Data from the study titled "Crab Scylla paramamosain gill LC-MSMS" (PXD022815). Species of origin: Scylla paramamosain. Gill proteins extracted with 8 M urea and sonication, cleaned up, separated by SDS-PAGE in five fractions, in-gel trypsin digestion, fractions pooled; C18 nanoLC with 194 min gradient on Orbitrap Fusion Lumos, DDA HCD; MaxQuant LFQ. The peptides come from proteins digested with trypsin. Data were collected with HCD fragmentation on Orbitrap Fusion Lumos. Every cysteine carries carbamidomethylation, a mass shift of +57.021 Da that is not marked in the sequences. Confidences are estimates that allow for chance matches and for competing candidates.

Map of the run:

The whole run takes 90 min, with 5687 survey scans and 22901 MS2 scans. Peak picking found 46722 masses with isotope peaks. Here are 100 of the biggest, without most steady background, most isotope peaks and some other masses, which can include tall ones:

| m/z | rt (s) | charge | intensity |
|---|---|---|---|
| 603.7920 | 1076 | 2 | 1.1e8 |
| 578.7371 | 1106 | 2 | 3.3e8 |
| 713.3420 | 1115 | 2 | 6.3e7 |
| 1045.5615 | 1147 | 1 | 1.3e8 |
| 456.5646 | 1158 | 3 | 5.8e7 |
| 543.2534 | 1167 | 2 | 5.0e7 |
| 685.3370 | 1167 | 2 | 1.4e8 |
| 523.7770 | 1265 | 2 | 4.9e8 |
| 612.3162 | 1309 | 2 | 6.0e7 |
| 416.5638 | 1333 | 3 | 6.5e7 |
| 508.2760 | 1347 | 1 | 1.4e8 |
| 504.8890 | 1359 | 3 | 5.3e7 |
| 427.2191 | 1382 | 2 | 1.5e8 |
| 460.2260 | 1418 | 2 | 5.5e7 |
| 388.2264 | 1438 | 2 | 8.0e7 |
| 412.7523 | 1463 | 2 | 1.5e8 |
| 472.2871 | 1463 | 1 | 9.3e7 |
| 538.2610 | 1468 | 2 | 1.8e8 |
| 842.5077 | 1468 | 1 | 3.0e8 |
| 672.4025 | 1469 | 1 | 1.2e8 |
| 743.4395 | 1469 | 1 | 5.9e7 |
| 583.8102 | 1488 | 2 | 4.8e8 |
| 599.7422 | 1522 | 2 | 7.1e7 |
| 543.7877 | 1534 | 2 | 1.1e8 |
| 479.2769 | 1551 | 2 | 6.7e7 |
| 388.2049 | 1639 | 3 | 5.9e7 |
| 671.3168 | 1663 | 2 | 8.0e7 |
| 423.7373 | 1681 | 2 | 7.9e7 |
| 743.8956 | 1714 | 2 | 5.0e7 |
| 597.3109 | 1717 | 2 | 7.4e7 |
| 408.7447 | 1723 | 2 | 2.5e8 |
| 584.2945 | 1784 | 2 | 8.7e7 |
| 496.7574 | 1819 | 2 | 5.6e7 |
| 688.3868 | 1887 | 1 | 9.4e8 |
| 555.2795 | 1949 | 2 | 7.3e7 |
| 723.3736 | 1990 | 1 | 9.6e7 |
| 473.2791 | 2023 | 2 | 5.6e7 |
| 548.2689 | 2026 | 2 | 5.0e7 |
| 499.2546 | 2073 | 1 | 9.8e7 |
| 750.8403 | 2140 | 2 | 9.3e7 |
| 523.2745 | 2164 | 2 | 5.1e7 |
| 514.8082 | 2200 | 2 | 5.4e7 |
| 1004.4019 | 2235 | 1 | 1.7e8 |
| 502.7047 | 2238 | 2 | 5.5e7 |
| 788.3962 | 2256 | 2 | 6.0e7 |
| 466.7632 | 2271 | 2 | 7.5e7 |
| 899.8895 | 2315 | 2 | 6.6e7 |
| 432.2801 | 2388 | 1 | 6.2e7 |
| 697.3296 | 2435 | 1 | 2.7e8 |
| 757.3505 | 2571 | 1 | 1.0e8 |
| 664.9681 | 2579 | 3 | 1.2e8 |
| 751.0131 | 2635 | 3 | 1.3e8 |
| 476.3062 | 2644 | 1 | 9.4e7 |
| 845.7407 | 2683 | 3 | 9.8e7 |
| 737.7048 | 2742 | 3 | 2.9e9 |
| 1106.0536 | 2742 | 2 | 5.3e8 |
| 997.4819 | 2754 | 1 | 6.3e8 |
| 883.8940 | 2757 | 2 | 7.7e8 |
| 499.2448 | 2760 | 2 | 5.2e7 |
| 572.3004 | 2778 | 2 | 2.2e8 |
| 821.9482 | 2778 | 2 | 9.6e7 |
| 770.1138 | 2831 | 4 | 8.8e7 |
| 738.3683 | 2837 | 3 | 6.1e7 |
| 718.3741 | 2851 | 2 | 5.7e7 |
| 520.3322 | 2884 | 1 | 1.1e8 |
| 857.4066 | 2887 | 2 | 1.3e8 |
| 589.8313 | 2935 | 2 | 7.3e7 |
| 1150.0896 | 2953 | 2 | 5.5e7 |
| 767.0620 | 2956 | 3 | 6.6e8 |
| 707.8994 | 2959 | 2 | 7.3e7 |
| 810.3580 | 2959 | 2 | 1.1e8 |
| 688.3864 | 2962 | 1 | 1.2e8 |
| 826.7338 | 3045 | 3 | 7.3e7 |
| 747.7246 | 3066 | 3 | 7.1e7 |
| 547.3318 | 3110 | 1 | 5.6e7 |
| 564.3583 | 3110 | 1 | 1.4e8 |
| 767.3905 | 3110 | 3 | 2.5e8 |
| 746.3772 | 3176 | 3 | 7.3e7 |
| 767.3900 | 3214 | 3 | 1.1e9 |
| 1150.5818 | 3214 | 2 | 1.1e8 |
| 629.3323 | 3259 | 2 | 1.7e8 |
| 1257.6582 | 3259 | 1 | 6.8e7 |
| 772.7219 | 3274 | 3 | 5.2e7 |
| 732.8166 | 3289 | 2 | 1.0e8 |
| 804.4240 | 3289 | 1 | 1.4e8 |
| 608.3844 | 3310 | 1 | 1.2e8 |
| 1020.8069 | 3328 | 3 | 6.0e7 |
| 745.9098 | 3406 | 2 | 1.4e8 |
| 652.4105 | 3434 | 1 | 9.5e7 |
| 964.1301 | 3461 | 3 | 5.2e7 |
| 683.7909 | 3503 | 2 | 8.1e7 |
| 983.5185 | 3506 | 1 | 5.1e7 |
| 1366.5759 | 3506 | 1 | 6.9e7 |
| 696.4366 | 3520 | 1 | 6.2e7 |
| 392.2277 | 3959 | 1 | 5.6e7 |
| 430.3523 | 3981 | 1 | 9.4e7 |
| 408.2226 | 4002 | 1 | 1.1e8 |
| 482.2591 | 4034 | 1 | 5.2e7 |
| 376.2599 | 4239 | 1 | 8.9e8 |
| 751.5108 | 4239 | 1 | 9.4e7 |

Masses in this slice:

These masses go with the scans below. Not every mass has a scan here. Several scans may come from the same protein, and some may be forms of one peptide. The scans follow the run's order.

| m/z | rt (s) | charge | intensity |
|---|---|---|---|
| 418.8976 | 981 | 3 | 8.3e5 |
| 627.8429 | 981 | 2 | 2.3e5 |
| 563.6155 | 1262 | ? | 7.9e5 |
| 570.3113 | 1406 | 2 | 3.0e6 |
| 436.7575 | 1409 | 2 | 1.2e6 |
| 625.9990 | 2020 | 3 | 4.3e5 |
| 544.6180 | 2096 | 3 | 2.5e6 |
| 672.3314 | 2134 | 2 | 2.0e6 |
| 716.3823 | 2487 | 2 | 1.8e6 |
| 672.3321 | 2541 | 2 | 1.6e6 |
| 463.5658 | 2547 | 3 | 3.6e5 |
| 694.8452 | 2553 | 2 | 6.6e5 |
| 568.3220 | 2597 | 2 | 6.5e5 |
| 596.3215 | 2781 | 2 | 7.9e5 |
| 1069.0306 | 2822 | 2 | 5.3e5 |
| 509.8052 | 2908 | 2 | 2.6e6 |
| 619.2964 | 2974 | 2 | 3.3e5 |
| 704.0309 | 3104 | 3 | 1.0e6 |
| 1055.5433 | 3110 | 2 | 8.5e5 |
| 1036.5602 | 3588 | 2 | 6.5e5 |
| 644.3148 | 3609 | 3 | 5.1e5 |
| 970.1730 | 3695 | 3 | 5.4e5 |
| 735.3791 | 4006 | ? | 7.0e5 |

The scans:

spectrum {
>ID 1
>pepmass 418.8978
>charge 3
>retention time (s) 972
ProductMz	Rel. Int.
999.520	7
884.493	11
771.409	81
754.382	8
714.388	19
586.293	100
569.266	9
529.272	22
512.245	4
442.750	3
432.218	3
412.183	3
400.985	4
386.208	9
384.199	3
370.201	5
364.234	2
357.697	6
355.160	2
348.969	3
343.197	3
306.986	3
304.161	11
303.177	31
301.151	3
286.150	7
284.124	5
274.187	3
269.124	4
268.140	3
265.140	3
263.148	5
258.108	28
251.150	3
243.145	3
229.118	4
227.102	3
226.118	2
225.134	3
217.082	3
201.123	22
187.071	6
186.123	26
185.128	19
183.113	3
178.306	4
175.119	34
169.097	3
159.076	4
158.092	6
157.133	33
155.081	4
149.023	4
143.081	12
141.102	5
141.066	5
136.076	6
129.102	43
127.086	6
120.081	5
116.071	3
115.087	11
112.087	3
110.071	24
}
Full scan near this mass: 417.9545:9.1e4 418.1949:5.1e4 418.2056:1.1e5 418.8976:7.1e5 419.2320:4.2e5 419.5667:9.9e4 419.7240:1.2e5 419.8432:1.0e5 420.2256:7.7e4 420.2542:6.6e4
Ion assignments:
175.12: y1
303.18: y2
432.22: y3
529.27: y4
265.14: y4++
586.29: y5
714.39: y6
357.70: y6++
771.41: y7
386.21: y7++
884.49: y8
442.75: y8++
999.52: y9
185.13: b2
158.09: y1-NH3
286.15: y2-NH3
512.25: y4-NH3
569.27: y5-NH3
754.38: y7-NH3
157.13: a2
115.09: int. AA-CO
127.09: int. GP-CO
143.08: int. AA
155.08: int. GP
159.08: int. AD-CO
186.12: int. GK
187.07: int. AD
201.12: int. DI-CO
227.10: int. PE
229.12: int. DI
243.15: int. GKG
258.11: int. EQ
284.12: int. GPE
355.16: int. PEQ
412.18: int. GPEQ
112.09: immonium R-NH3
ID: LAADIGKGPEQR (0.99)
From: ADP/ATP translocase (ANT2, V9SD76)

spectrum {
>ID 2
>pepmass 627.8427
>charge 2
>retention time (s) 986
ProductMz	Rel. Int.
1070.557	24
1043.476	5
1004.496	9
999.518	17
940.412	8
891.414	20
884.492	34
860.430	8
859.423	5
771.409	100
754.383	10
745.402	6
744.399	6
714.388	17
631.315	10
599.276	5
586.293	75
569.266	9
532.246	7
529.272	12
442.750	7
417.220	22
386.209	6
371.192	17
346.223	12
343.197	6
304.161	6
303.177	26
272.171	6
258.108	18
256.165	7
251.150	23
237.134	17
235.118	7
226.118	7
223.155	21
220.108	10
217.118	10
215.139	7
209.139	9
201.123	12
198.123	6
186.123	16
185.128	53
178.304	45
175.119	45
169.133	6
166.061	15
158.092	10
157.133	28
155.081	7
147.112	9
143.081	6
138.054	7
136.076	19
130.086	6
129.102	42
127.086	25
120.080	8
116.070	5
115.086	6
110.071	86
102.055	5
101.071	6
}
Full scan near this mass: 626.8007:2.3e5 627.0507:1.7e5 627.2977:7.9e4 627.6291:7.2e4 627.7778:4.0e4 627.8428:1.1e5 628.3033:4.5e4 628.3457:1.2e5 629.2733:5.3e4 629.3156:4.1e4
The same neutral mass as scan 1, in a different charge state and at about the same time. Shared peaks include scan 1's y4, y5, y6, y7, y7++, y8, y8++ and y9.
Ion assignments:
175.12: y1
303.18: y2
529.27: y4
586.29: y5
714.39: y6
771.41: y7
386.21: y7++
884.49: y8
442.75: y8++
999.52: y9
1070.56: y10
185.13: b2
256.17: b3
371.19: b4
158.09: y1-NH3
569.27: y5-NH3
754.38: y7-NH3
157.13: a2
343.20: a4
115.09: int. AA-CO
127.09: int. GP-CO
143.08: int. AA
155.08: int. GP
186.12: int. GK
258.11: int. EQ
101.07: immonium Q
102.06: immonium E
ID: LAADIGKGPEQR (0.99)
From: ADP/ATP translocase (ANT2, V9SD76)

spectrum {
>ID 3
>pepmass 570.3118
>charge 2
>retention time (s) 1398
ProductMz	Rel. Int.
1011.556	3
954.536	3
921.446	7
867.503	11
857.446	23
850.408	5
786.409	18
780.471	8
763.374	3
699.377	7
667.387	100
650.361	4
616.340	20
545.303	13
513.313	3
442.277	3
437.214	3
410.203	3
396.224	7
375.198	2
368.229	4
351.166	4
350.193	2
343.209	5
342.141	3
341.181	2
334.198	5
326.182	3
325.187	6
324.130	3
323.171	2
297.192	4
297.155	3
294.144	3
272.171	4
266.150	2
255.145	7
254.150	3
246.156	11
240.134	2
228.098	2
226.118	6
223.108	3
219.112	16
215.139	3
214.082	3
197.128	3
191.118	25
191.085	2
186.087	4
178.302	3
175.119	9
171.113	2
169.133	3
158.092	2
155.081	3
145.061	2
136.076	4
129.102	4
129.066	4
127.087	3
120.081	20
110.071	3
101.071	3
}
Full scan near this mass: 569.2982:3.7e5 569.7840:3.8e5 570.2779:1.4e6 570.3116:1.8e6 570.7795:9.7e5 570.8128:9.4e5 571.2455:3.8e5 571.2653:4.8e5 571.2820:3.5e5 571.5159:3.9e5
Ion assignments:
175.12: y1
272.17: y2
343.21: y3
442.28: y4
513.31: y5
667.39: y7
334.20: y7++
780.47: y8
867.50: y9
954.54: y10
1011.56: y11
129.07: b2
186.09: b3
255.15: y2-NH3
326.18: y3-NH3
650.36: y7-NH3
342.14: b5-H2O
101.07: a2
158.09: a3
127.09: int. PG-CO
145.06: int. GS
155.08: int. PG
171.11: int. AV
226.12: int. PGA
325.19: int. PGAV
396.22: int. PGAVA
ID: GAGSSLPGAVAPR (0.99)
From: Transcriptional activator protein Pur-beta (O3P69_001108, A0AAW0UQN8)

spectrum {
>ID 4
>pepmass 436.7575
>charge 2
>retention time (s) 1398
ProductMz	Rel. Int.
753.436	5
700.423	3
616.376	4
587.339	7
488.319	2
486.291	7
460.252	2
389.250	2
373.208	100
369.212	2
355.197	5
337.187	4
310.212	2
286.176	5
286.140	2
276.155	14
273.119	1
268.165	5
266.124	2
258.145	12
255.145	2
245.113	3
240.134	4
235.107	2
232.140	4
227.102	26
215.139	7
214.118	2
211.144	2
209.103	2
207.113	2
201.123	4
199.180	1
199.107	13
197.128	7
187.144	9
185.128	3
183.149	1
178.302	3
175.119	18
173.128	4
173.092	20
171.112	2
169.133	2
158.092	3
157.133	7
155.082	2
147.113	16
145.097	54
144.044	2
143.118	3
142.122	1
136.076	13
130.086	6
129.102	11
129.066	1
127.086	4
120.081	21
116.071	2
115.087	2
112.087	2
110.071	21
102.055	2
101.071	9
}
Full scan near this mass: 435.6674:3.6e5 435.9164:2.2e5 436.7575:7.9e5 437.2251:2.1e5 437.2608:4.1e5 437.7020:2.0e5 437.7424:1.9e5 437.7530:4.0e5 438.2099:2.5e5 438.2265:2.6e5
Ion assignments:
147.11: y1
276.16: y2
373.21: y3
486.29: y4
587.34: y5
700.42: y6
173.09: b2
286.18: b3
129.10: y1-H2O
130.09: y1-NH3
258.15: y2-H2O
355.20: y3-H2O
155.08: b2-H2O
268.17: b3-H2O
369.21: b4-H2O
145.10: a2
157.13: int. AI-CO
183.15: int. IP-CO
185.13: int. AI
187.14: int. IT-CO
197.13: int. IT-H2O
199.11: int. PE-CO
211.14: int. IP
215.14: int. IT
227.10: int. PE
102.06: immonium E
ID: TAITIPEK (0.99)
From: Transcriptional activator protein Pur-beta (O3P69_001108, A0AAW0UQN8)

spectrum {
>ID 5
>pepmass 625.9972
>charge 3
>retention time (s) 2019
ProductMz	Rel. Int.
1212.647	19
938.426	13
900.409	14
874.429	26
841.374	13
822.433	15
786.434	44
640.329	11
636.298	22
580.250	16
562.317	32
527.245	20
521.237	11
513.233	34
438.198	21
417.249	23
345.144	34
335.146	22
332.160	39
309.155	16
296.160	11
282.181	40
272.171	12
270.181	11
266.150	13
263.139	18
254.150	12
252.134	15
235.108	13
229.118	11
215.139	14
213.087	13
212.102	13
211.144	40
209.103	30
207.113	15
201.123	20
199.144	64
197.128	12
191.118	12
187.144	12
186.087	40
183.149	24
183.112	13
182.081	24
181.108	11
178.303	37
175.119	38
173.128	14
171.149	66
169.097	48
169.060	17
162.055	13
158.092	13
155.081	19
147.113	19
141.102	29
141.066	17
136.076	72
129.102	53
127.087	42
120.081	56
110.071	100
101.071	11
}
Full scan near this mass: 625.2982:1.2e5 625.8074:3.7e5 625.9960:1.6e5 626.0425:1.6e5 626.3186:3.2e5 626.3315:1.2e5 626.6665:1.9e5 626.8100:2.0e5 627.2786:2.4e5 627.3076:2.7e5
Ion assignments:
147.11: y1
786.43: y7
1212.65: y11
186.09: b2
129.10: y1-H2O
169.06: b2-NH3
158.09: a2
ID: ANLGPPNPDTLPEDGKLK (0.60)
From: Transcriptional activator protein Pur-beta (O3P69_001108, A0AAW0UQN8), if the peptide is right

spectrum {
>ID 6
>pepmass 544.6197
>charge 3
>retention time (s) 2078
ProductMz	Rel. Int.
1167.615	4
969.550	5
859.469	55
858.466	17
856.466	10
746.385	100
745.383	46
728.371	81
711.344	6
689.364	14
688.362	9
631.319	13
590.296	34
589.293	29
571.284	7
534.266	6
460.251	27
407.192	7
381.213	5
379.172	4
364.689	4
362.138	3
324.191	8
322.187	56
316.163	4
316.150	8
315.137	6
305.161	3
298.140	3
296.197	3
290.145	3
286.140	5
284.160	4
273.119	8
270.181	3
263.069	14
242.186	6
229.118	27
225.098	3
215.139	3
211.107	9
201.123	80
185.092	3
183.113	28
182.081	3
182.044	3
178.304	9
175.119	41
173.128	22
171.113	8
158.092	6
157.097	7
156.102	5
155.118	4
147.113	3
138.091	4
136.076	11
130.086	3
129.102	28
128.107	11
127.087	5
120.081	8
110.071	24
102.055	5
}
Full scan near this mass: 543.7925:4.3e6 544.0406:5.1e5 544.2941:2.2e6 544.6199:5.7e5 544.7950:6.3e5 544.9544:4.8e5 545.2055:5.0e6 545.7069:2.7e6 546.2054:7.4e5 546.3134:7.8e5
Ion assignments:
175.12: y1
322.19: y2
534.27: y4
631.32: y5
316.16: y5++
728.37: y6
364.69: y6++
856.47: y7
969.55: y8
201.12: b2
158.09: y1-NH3
305.16: y2-NH3
711.34: y6-NH3
1167.62: y10-CH4SO
183.11: b2-H2O
284.16: b3-H2O
173.13: a2
298.14: int. TVD-H2O
316.15: int. TVD
362.14: int. VDM[+15.9949]
407.19: int. PPPD
120.08: immonium F
ID: VTTVDM[+15.9949]LKPPPDFR (0.99)
From: CLIC N-terminal domain-containing protein (O3P69_008440, A0AAW0SLK4)

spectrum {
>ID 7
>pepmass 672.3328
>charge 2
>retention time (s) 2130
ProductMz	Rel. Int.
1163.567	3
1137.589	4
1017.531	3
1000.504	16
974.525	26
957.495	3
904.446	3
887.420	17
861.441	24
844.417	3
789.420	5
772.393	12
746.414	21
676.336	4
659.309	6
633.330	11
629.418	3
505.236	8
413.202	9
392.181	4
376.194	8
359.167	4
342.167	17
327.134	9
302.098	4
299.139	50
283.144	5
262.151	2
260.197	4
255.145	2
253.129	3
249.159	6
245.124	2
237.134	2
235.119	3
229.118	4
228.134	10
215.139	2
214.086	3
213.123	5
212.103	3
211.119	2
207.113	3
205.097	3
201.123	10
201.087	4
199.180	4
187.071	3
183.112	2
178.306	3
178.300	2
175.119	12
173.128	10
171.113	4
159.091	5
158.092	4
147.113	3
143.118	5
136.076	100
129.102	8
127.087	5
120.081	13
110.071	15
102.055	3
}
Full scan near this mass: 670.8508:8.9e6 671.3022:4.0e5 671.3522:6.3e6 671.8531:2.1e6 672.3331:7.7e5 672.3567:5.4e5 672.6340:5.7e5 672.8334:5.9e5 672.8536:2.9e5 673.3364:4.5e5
Ion assignments:
175.12: y1
262.15: y2
376.19: y3
505.24: y4
633.33: y5
746.41: y6
861.44: y7
974.53: y8
1137.59: y9
158.09: y1-NH3
245.12: y2-NH3
359.17: y3-NH3
844.42: y7-NH3
957.50: y8-NH3
201.12: int. LD-CO
229.12: int. LD
392.18: int. YLD
102.06: immonium E
136.08: immonium Y
ID: [+43.0058]-YYLDLKENSR (0.70) / YYLDLK[+43.0058]ENSR (0.15)
The peaks do not settle the modification site.
From: Transcriptional activator protein Pur-beta (O3P69_001108, A0AAW0UQN8)

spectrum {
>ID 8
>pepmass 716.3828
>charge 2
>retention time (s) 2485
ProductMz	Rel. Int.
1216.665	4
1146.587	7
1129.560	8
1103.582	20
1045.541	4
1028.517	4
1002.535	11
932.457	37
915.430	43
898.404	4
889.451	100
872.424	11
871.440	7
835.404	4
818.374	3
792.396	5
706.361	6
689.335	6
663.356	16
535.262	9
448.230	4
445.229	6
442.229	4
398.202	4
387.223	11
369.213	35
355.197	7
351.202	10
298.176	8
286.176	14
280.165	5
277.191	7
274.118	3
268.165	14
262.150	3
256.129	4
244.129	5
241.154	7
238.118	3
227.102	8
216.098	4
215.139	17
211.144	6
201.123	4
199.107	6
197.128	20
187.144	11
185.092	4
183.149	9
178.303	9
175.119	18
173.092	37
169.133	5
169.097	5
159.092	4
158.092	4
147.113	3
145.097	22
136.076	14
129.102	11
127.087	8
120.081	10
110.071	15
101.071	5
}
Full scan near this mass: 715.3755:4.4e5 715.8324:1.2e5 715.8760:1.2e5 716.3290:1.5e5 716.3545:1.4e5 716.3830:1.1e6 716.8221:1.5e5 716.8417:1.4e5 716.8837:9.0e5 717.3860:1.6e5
Ion assignments:
175.12: y1
262.15: y2
448.23: y3
535.26: y4
706.36: y5
835.40: y6
932.46: y7
1045.54: y8
1146.59: y9
173.09: b2
286.18: b3
387.22: b4
158.09: y1-NH3
689.34: y5-NH3
818.37: y6-NH3
915.43: y7-NH3
1028.52: y8-NH3
1129.56: y9-NH3
268.17: b3-H2O
369.21: b4-H2O
145.10: a2
183.15: int. IP-CO
187.14: int. IT-CO
197.13: int. IT-H2O
199.11: int. PE-CO
211.14: int. IP
215.14: int. IT
227.10: int. PE
274.12: int. SW
398.20: int. PEK[+43.0058]
159.09: immonium W
ID: TAITIPEK[+43.0058]SWSR (0.35)
From: Transcriptional activator protein Pur-beta (O3P69_001108, A0AAW0UQN8), if the peptide is right

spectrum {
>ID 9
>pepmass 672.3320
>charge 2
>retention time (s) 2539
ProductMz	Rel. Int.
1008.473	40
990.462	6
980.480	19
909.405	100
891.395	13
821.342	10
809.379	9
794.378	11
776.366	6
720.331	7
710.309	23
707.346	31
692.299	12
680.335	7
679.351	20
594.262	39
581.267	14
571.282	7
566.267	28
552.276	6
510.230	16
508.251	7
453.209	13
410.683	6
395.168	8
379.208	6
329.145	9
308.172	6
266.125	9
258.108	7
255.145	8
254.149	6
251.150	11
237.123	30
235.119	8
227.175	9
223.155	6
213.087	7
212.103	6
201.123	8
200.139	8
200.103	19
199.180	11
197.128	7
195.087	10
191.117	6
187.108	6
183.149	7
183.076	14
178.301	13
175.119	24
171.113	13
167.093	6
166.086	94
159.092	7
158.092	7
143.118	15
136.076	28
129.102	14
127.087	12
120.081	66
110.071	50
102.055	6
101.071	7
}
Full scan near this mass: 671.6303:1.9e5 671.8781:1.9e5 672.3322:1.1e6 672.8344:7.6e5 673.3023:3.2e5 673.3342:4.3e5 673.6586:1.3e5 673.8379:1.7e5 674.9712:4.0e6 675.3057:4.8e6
Ion assignments:
166.09: y1
237.12: y2
200.10: b2
329.15: b3
594.26: b6
707.35: b7
794.38: b8
909.41: b9
1008.47: b10
183.08: b2-NH3
776.37: b8-H2O
891.40: b9-H2O
990.46: b10-H2O
566.27: a6
679.35: a7
980.48: a10
143.12: int. VA-CO
167.09: int. GH-CO
171.11: int. VA
195.09: int. GH
201.12: int. LS
223.16: int. HL-CO
251.15: int. HL
258.11: int. QE
266.13: int. AGH
308.17: int. GHL
379.21: int. AGHL
395.17: int. EAGH
453.21: int. HLSD
101.07: immonium Q
102.06: immonium E
110.07: immonium H
120.08: immonium F
ID: AQEAGHLSDVVAF (0.99)
From: Trifunctional enzyme subunit beta, mitochondrial (O3P69_006946, A0AAW0U3G7)

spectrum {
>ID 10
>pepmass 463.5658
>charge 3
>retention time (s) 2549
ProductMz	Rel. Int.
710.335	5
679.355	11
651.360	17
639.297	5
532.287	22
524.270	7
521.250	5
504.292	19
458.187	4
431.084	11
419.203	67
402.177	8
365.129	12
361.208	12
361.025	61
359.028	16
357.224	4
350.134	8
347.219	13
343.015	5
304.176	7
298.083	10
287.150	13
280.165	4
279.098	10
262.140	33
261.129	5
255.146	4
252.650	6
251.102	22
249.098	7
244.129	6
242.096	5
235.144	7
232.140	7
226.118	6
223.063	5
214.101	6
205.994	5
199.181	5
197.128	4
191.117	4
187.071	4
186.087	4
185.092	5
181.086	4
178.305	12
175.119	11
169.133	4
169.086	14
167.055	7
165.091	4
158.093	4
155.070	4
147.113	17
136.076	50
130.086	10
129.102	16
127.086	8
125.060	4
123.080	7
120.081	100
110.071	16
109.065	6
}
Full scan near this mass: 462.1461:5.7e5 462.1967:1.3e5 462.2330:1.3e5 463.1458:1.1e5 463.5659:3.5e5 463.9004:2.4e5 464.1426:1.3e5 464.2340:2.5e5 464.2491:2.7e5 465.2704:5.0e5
Ion assignments:
147.11: y1
262.14: y2
361.21: y3
524.27: y4
639.30: y5
710.34: y6
304.18: b2
419.20: b3
532.29: b4
679.36: b5
129.10: y1-H2O
130.09: y1-NH3
244.13: y2-H2O
287.15: b2-NH3
402.18: b3-NH3
504.29: a4
651.36: a5
187.07: int. AD
251.10: int. DY-CO
279.10: int. DY
350.13: int. ADY
120.08: immonium F
136.08: immonium Y
ID: FRDIFADYVDK (0.99)
From: Transcriptional activator protein Pur-beta (O3P69_001108, A0AAW0UQN8)

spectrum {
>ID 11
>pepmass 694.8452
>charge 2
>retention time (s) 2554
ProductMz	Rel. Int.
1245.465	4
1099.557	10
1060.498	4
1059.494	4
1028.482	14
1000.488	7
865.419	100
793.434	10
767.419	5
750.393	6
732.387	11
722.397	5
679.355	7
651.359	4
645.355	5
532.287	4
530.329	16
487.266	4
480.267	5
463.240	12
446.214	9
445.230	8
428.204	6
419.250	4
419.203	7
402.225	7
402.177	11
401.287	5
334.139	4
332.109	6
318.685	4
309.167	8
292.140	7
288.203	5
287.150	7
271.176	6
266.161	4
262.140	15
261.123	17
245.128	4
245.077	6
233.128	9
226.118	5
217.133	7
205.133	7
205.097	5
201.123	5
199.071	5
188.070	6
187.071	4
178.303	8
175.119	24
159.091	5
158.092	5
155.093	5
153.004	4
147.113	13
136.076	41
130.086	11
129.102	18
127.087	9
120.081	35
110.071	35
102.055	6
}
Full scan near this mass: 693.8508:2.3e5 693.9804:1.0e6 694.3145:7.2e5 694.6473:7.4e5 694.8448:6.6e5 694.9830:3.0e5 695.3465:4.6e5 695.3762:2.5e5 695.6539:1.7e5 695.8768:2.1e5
The same neutral mass as scan 10, at another charge and at about the same time. The peaks in common include scan 10's b3, b4, b5, y1 and y2.
Ion assignments:
147.11: y1
262.14: y2
419.20: b3
532.29: b4
679.36: b5
750.39: b6
865.42: b7
1028.48: b8
129.10: y1-H2O
130.09: y1-NH3
287.15: b2-NH3
402.18: b3-NH3
732.39: b6-H2O
651.36: a5
722.40: a6
1000.49: a8
187.07: int. AD
334.14: int. FAD
120.08: immonium F
136.08: immonium Y
ID: FRDIFADYVDK (0.99)
From: Transcriptional activator protein Pur-beta (O3P69_001108, A0AAW0UQN8)

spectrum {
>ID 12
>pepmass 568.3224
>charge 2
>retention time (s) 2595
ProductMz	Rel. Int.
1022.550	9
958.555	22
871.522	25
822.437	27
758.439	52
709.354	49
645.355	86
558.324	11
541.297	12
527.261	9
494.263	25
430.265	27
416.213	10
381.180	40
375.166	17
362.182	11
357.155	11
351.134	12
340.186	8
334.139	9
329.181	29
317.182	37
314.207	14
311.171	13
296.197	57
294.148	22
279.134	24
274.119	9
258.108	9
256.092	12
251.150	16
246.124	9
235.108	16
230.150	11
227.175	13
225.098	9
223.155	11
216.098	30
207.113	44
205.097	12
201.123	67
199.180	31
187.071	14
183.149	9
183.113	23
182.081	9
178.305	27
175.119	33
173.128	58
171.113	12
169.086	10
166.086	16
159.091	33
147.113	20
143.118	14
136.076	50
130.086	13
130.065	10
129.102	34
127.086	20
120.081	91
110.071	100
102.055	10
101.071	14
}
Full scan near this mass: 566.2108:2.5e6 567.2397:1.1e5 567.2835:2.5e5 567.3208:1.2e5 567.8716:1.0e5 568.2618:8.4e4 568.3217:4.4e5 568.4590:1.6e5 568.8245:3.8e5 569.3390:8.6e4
Ion assignments:
147.11: y1
294.15: y2
381.18: y3
494.26: y4
709.35: y6
822.44: y7
1022.55: y9
201.12: b2
314.21: b3
129.10: y1-H2O
130.09: y1-NH3
230.15: y2-CH4SO
317.18: y3-CH4SO
430.27: y4-CH4SO
558.32: y5-CH4SO
645.36: y6-CH4SO
758.44: y7-CH4SO
871.52: y8-CH4SO
958.56: y9-CH4SO
183.11: b2-H2O
296.20: b3-H2O
173.13: a2
311.17: int. LSQ-H2O
329.18: int. LSQ
416.21: int. SQLS
101.07: immonium Q
ID: LSLLSQLSM[+15.9949]K (0.99)
From: Trifunctional enzyme subunit beta, mitochondrial (O3P69_006946, A0AAW0U3G7)

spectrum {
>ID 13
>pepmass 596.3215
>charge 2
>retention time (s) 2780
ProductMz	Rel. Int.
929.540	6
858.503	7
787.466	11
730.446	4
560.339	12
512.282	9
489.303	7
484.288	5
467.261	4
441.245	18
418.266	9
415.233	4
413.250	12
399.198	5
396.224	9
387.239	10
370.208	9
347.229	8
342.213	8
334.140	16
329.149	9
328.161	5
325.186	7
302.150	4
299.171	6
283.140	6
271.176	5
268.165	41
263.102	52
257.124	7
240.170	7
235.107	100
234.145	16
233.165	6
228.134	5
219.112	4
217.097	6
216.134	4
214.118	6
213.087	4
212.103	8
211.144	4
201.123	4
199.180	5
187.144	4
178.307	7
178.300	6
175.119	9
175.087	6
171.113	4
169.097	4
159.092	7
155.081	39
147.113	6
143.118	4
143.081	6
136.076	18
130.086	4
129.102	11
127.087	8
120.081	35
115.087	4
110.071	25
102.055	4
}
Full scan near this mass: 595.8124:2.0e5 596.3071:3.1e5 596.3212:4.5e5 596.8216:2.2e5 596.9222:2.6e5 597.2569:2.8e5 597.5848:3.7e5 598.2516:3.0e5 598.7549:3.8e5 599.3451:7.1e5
Ion assignments:
147.11: y1
234.15: y2
347.23: y3
418.27: y4
489.30: y5
560.34: y6
730.45: y8
787.47: y9
858.50: y10
929.54: y11
263.10: b2
334.14: b3
129.10: y1-H2O
130.09: y1-NH3
216.13: y2-H2O
235.11: a2
115.09: int. AA-CO
143.08: int. AA
143.12: int. GI-CO
171.11: int. GI
201.12: int. IS
214.12: int. AAA
219.11: int. FA
228.13: int. GGI
257.12: int. AAGG
299.17: int. AGGI
120.08: immonium F
ID: DFAAGGIAAAISK (0.99)
From: ADP/ATP translocase (ANT2, V9SD76)

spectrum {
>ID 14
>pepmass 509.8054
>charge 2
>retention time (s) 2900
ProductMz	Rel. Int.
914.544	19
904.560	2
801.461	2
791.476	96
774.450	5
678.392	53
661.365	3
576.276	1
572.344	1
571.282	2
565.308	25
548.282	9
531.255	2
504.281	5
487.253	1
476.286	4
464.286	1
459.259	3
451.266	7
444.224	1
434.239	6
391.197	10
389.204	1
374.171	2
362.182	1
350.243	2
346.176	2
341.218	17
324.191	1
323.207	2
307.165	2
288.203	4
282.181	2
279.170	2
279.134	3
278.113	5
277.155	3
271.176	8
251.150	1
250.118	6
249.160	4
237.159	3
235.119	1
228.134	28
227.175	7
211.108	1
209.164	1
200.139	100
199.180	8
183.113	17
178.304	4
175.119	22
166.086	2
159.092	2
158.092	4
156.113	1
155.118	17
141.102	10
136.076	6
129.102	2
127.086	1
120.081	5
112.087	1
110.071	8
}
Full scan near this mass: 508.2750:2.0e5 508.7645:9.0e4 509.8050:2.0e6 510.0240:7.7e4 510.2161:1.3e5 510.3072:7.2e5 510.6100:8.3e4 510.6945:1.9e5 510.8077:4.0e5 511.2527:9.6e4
Ion assignments:
175.12: y1
288.20: y2
451.27: y3
565.31: y4
678.39: y5
791.48: y6
904.56: y7
228.13: b2
341.22: b3
158.09: y1-NH3
271.18: y2-NH3
434.24: y3-NH3
548.28: y4-NH3
661.37: y5-NH3
774.45: y6-NH3
211.11: b2-NH3
323.21: b3-H2O
324.19: b3-NH3
200.14: a2
199.18: int. IL-CO
227.18: int. IL
249.16: int. YL-CO
250.12: int. NY-CO
277.16: int. YL
278.11: int. NY
391.20: int. LNY
504.28: int. LLNY
112.09: immonium R-NH3
136.08: immonium Y
ID: NILLNYLR (0.99)
From: CLIC N-terminal domain-containing protein (O3P69_008440, A0AAW0SLK4)

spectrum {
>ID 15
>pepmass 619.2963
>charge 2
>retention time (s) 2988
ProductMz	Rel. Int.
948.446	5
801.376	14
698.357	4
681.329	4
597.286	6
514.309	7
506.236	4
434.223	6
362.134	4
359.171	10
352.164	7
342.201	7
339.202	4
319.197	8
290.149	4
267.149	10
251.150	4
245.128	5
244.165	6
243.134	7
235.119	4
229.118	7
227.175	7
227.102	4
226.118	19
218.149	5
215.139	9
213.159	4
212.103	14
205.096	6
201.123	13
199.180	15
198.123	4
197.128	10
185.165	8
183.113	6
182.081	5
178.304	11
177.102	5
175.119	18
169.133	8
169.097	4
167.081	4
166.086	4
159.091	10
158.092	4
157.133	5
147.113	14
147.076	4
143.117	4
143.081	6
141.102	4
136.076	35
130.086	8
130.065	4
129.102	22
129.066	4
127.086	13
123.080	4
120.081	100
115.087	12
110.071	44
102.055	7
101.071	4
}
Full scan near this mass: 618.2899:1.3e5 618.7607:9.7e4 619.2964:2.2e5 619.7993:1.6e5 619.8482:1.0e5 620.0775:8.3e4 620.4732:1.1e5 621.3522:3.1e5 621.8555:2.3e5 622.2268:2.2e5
Ion assignments:
147.11: y1
218.15: y2
319.20: y3
434.22: y4
597.29: y5
801.38: y7
948.45: y8
143.08: b2
290.15: b3
129.10: y1-H2O
130.09: y1-NH3
201.12: y2-NH3
115.09: a2
352.16: int. FFG
120.08: immonium F
136.08: immonium Y
ID: AAFFGFYDTAK (0.99)
From: ADP/ATP translocase (ANT2, V9SD76)

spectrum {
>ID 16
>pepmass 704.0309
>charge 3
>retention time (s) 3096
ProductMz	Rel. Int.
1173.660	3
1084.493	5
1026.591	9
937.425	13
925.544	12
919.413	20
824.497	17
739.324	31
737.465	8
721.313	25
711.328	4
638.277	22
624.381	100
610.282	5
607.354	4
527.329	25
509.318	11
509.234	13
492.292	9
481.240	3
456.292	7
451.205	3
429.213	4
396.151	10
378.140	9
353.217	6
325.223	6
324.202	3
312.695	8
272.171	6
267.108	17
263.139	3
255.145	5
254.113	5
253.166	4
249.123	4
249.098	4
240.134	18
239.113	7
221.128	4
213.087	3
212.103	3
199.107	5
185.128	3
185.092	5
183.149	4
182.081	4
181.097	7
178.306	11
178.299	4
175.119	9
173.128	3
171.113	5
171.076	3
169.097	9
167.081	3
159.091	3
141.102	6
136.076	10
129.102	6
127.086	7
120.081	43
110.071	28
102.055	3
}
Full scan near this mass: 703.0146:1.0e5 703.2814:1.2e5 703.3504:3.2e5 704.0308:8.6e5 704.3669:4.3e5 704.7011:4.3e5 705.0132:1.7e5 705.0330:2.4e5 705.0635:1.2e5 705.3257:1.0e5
Ion assignments:
272.17: y2
456.29: y4
527.33: y5
624.38: y6
312.70: y6++
737.47: y7
824.50: y8
925.54: y9
1026.59: y10
1173.66: y11
267.11: b2
396.15: b3
509.23: b4
638.28: b5
739.32: b6
937.43: b8
1084.49: b9
255.15: y2-NH3
607.35: y6-NH3
249.10: b2-H2O
378.14: b3-H2O
721.31: b6-H2O
919.41: b8-H2O
239.11: a2
481.24: a4
610.28: a5
711.33: a6
141.10: int. PA-CO
169.10: int. PA
171.11: int. TP-CO
181.10: int. TP-H2O
185.13: int. AI
199.11: int. TP
221.13: int. TF-CO
240.13: int. PAA
249.12: int. TF
353.22: int. IPAA
509.32: int. PAAIR
102.06: immonium E
110.07: immonium H
120.08: immonium F
ID: HEELETPTFTTSIPAAIRP (0.99)
From: CLIC N-terminal domain-containing protein (O3P69_008440, A0AAW0SLK4)

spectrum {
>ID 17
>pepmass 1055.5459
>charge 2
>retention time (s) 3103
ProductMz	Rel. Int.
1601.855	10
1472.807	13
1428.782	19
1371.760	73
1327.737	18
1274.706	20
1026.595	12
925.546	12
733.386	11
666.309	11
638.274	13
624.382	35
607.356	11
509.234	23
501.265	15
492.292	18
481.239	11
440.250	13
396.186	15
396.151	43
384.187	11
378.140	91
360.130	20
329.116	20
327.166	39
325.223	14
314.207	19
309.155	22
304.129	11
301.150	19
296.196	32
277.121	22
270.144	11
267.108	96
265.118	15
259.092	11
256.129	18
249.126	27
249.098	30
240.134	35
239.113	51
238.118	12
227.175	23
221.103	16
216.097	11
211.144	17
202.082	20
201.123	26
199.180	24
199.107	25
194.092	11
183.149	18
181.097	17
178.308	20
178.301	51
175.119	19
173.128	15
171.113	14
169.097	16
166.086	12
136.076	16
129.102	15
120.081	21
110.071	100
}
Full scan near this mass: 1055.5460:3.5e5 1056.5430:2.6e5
The same neutral mass as scan 16, at another charge and at about the same time. Shared peaks include scan 16's b2, b3, b4, b5, y6, y9 and y10.
Ion assignments:
624.38: y6
925.55: y9
1026.60: y10
1274.71: y12
1371.76: y13
1472.81: y14
1601.86: y15
267.11: b2
396.15: b3
509.23: b4
638.27: b5
607.36: y6-NH3
249.10: b2-H2O
378.14: b3-H2O
239.11: a2
481.24: a4
169.10: int. PA
171.11: int. TP-CO
173.13: int. SI-CO
181.10: int. TP-H2O
183.15: int. IP-CO
199.11: int. TP
201.12: int. SI
211.14: int. IP
240.13: int. PAA
259.09: int. EE
110.07: immonium H
120.08: immonium F
ID: HEELETPTFTTSIPAAIRP (0.99)
From: CLIC N-terminal domain-containing protein (O3P69_008440, A0AAW0SLK4)

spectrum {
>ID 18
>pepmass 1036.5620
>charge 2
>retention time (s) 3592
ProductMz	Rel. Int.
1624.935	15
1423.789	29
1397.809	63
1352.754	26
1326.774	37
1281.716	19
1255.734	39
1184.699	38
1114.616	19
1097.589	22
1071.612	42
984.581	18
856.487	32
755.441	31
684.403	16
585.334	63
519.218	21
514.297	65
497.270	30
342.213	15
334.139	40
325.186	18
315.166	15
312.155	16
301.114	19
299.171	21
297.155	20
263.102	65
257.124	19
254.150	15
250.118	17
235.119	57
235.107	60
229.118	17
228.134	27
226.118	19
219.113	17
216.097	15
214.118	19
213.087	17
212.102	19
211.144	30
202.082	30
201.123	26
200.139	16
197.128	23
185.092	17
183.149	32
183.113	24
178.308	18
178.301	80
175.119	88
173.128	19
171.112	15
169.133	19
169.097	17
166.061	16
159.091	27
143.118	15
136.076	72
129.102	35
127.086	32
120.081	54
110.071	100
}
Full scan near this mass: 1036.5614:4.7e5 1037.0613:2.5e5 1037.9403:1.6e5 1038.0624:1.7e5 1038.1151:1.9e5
Ion assignments: no ion series assigned
ID: unknown

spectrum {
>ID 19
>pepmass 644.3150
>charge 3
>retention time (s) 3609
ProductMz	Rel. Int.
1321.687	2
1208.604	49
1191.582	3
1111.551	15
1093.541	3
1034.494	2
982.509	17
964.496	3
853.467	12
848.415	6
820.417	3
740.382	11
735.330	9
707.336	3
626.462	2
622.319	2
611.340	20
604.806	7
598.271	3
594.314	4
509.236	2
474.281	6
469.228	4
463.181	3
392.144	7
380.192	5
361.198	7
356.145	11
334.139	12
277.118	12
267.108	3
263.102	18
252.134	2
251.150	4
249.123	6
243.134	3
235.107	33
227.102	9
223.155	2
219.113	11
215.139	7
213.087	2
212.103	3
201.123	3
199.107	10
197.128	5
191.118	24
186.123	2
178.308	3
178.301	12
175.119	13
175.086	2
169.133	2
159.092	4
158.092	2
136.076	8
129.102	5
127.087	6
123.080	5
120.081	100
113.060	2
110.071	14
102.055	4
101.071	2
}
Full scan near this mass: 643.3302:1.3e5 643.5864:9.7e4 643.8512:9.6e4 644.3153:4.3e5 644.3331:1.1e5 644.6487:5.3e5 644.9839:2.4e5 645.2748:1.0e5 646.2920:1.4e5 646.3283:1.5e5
Ion assignments:
175.12: y1
361.20: y2
474.28: y3
611.34: y4
740.38: y5
853.47: y6
982.51: y7
1111.55: y8
1208.60: y9
604.81: y9++
1321.69: y10
219.11: b2
334.14: b3
158.09: y1-NH3
594.31: y4-NH3
964.50: y7-H2O
1093.54: y8-H2O
1191.58: y9-NH3
191.12: a2
199.11: int. PE-CO
215.14: int. EI-CO
223.16: int. HL-CO
227.10: int. PE
235.11: int. DF-CO
243.13: int. EI
249.12: int. FE-CO
251.15: int. HL
263.10: int. DF
267.11: int. EH
277.12: int. FE
356.15: int. PEE
380.19: int. LEH
392.14: int. DFE
463.18: int. ADFE
469.23: int. EIPE
509.24: int. ELEH
598.27: int. PEELE
735.33: int. PEELEH
102.06: immonium E
110.07: immonium H
120.08: immonium F
159.09: immonium W
ID: FADFEIPEELEHLWR (0.99)
From: CLIC N-terminal domain-containing protein (O3P69_008440, A0AAW0SLK4)

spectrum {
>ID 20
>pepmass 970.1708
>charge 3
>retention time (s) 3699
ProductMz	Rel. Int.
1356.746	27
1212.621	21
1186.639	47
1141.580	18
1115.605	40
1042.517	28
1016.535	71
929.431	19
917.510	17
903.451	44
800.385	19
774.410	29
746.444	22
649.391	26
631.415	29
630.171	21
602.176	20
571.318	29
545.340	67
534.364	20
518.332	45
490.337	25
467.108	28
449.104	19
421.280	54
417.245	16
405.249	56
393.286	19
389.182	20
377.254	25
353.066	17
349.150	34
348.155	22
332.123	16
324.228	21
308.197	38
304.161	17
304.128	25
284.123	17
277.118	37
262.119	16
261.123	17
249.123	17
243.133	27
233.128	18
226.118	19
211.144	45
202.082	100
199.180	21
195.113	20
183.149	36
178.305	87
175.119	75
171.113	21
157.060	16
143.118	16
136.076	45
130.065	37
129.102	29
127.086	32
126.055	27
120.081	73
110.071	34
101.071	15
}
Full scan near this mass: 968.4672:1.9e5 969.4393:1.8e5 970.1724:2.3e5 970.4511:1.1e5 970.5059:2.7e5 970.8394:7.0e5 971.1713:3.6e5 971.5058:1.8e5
Ion assignments: no ion series assigned
ID: no confident match

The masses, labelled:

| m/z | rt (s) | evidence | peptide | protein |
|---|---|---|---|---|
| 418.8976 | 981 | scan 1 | LAADIGKGPEQR | ANT2 |
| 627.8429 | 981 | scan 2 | LAADIGKGPEQR | ANT2 |
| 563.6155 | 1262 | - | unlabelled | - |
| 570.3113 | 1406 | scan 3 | GAGSSLPGAVAPR | Transcriptional activator protein Pur-beta (A0AAW0UQN8) |
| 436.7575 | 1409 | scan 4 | TAITIPEK | Transcriptional activator protein Pur-beta (A0AAW0UQN8) |
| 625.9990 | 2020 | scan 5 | ANLGPPNPDTLPEDGKLK (uncertain) | Transcriptional activator protein Pur-beta (A0AAW0UQN8), if the peptide is right |
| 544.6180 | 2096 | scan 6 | VTTVDM[+15.9949]LKPPPDFR | CLIC N-terminal domain-containing protein (A0AAW0SLK4) |
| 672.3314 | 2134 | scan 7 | [+43.0058]-YYLDLKENSR (site uncertain) | Transcriptional activator protein Pur-beta (A0AAW0UQN8) |
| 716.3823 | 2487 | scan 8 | TAITIPEK[+43.0058]SWSR (only a guess) | Transcriptional activator protein Pur-beta (A0AAW0UQN8), if the peptide is right |
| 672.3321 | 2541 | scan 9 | AQEAGHLSDVVAF | Trifunctional enzyme subunit beta, mitochondrial (A0AAW0U3G7) |
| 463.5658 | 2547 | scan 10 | FRDIFADYVDK | Transcriptional activator protein Pur-beta (A0AAW0UQN8) |
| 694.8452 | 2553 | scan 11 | FRDIFADYVDK | Transcriptional activator protein Pur-beta (A0AAW0UQN8) |
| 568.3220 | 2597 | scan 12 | LSLLSQLSM[+15.9949]K | Trifunctional enzyme subunit beta, mitochondrial (A0AAW0U3G7) |
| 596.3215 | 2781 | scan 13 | DFAAGGIAAAISK | ANT2 |
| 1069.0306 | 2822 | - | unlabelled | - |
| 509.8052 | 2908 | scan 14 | NILLNYLR | CLIC N-terminal domain-containing protein (A0AAW0SLK4) |
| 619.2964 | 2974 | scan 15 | AAFFGFYDTAK | ANT2 |
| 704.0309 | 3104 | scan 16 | HEELETPTFTTSIPAAIRP | CLIC N-terminal domain-containing protein (A0AAW0SLK4) |
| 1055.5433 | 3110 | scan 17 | HEELETPTFTTSIPAAIRP | CLIC N-terminal domain-containing protein (A0AAW0SLK4) |
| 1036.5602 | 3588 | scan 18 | unlabelled | - |
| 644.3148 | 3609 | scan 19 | FADFEIPEELEHLWR | CLIC N-terminal domain-containing protein (A0AAW0SLK4) |
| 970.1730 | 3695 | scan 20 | unlabelled | - |
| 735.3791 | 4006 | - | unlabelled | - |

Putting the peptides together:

- Scans 1, 2, 13 and 15: 3 peptides of ADP/ATP translocase (ANT2, V9SD76). These scans cover residues 13-25, 143-154 and 191-201 of its 309 residues.
- Scans 3, 4, 7, 10 and 11: 4 peptides of Transcriptional activator protein Pur-beta (O3P69_001108, A0AAW0UQN8). These scans cover residues 18-30, 139-148, 239-246 and 251-261 of its 275 residues. Scans 5 and 8 may belong here too.
- Scans 6, 14, 16, 17 and 19: 4 peptides of CLIC N-terminal domain-containing protein (O3P69_008440, A0AAW0SLK4). These scans cover residues 127-140, 209-216, 256-270 and 306-324 of its 324 residues.
- Scans 9 and 12: 2 peptides of Trifunctional enzyme subunit beta, mitochondrial (O3P69_006946, A0AAW0U3G7). These scans cover residues 196-205 and 255-267 of its 478 residues.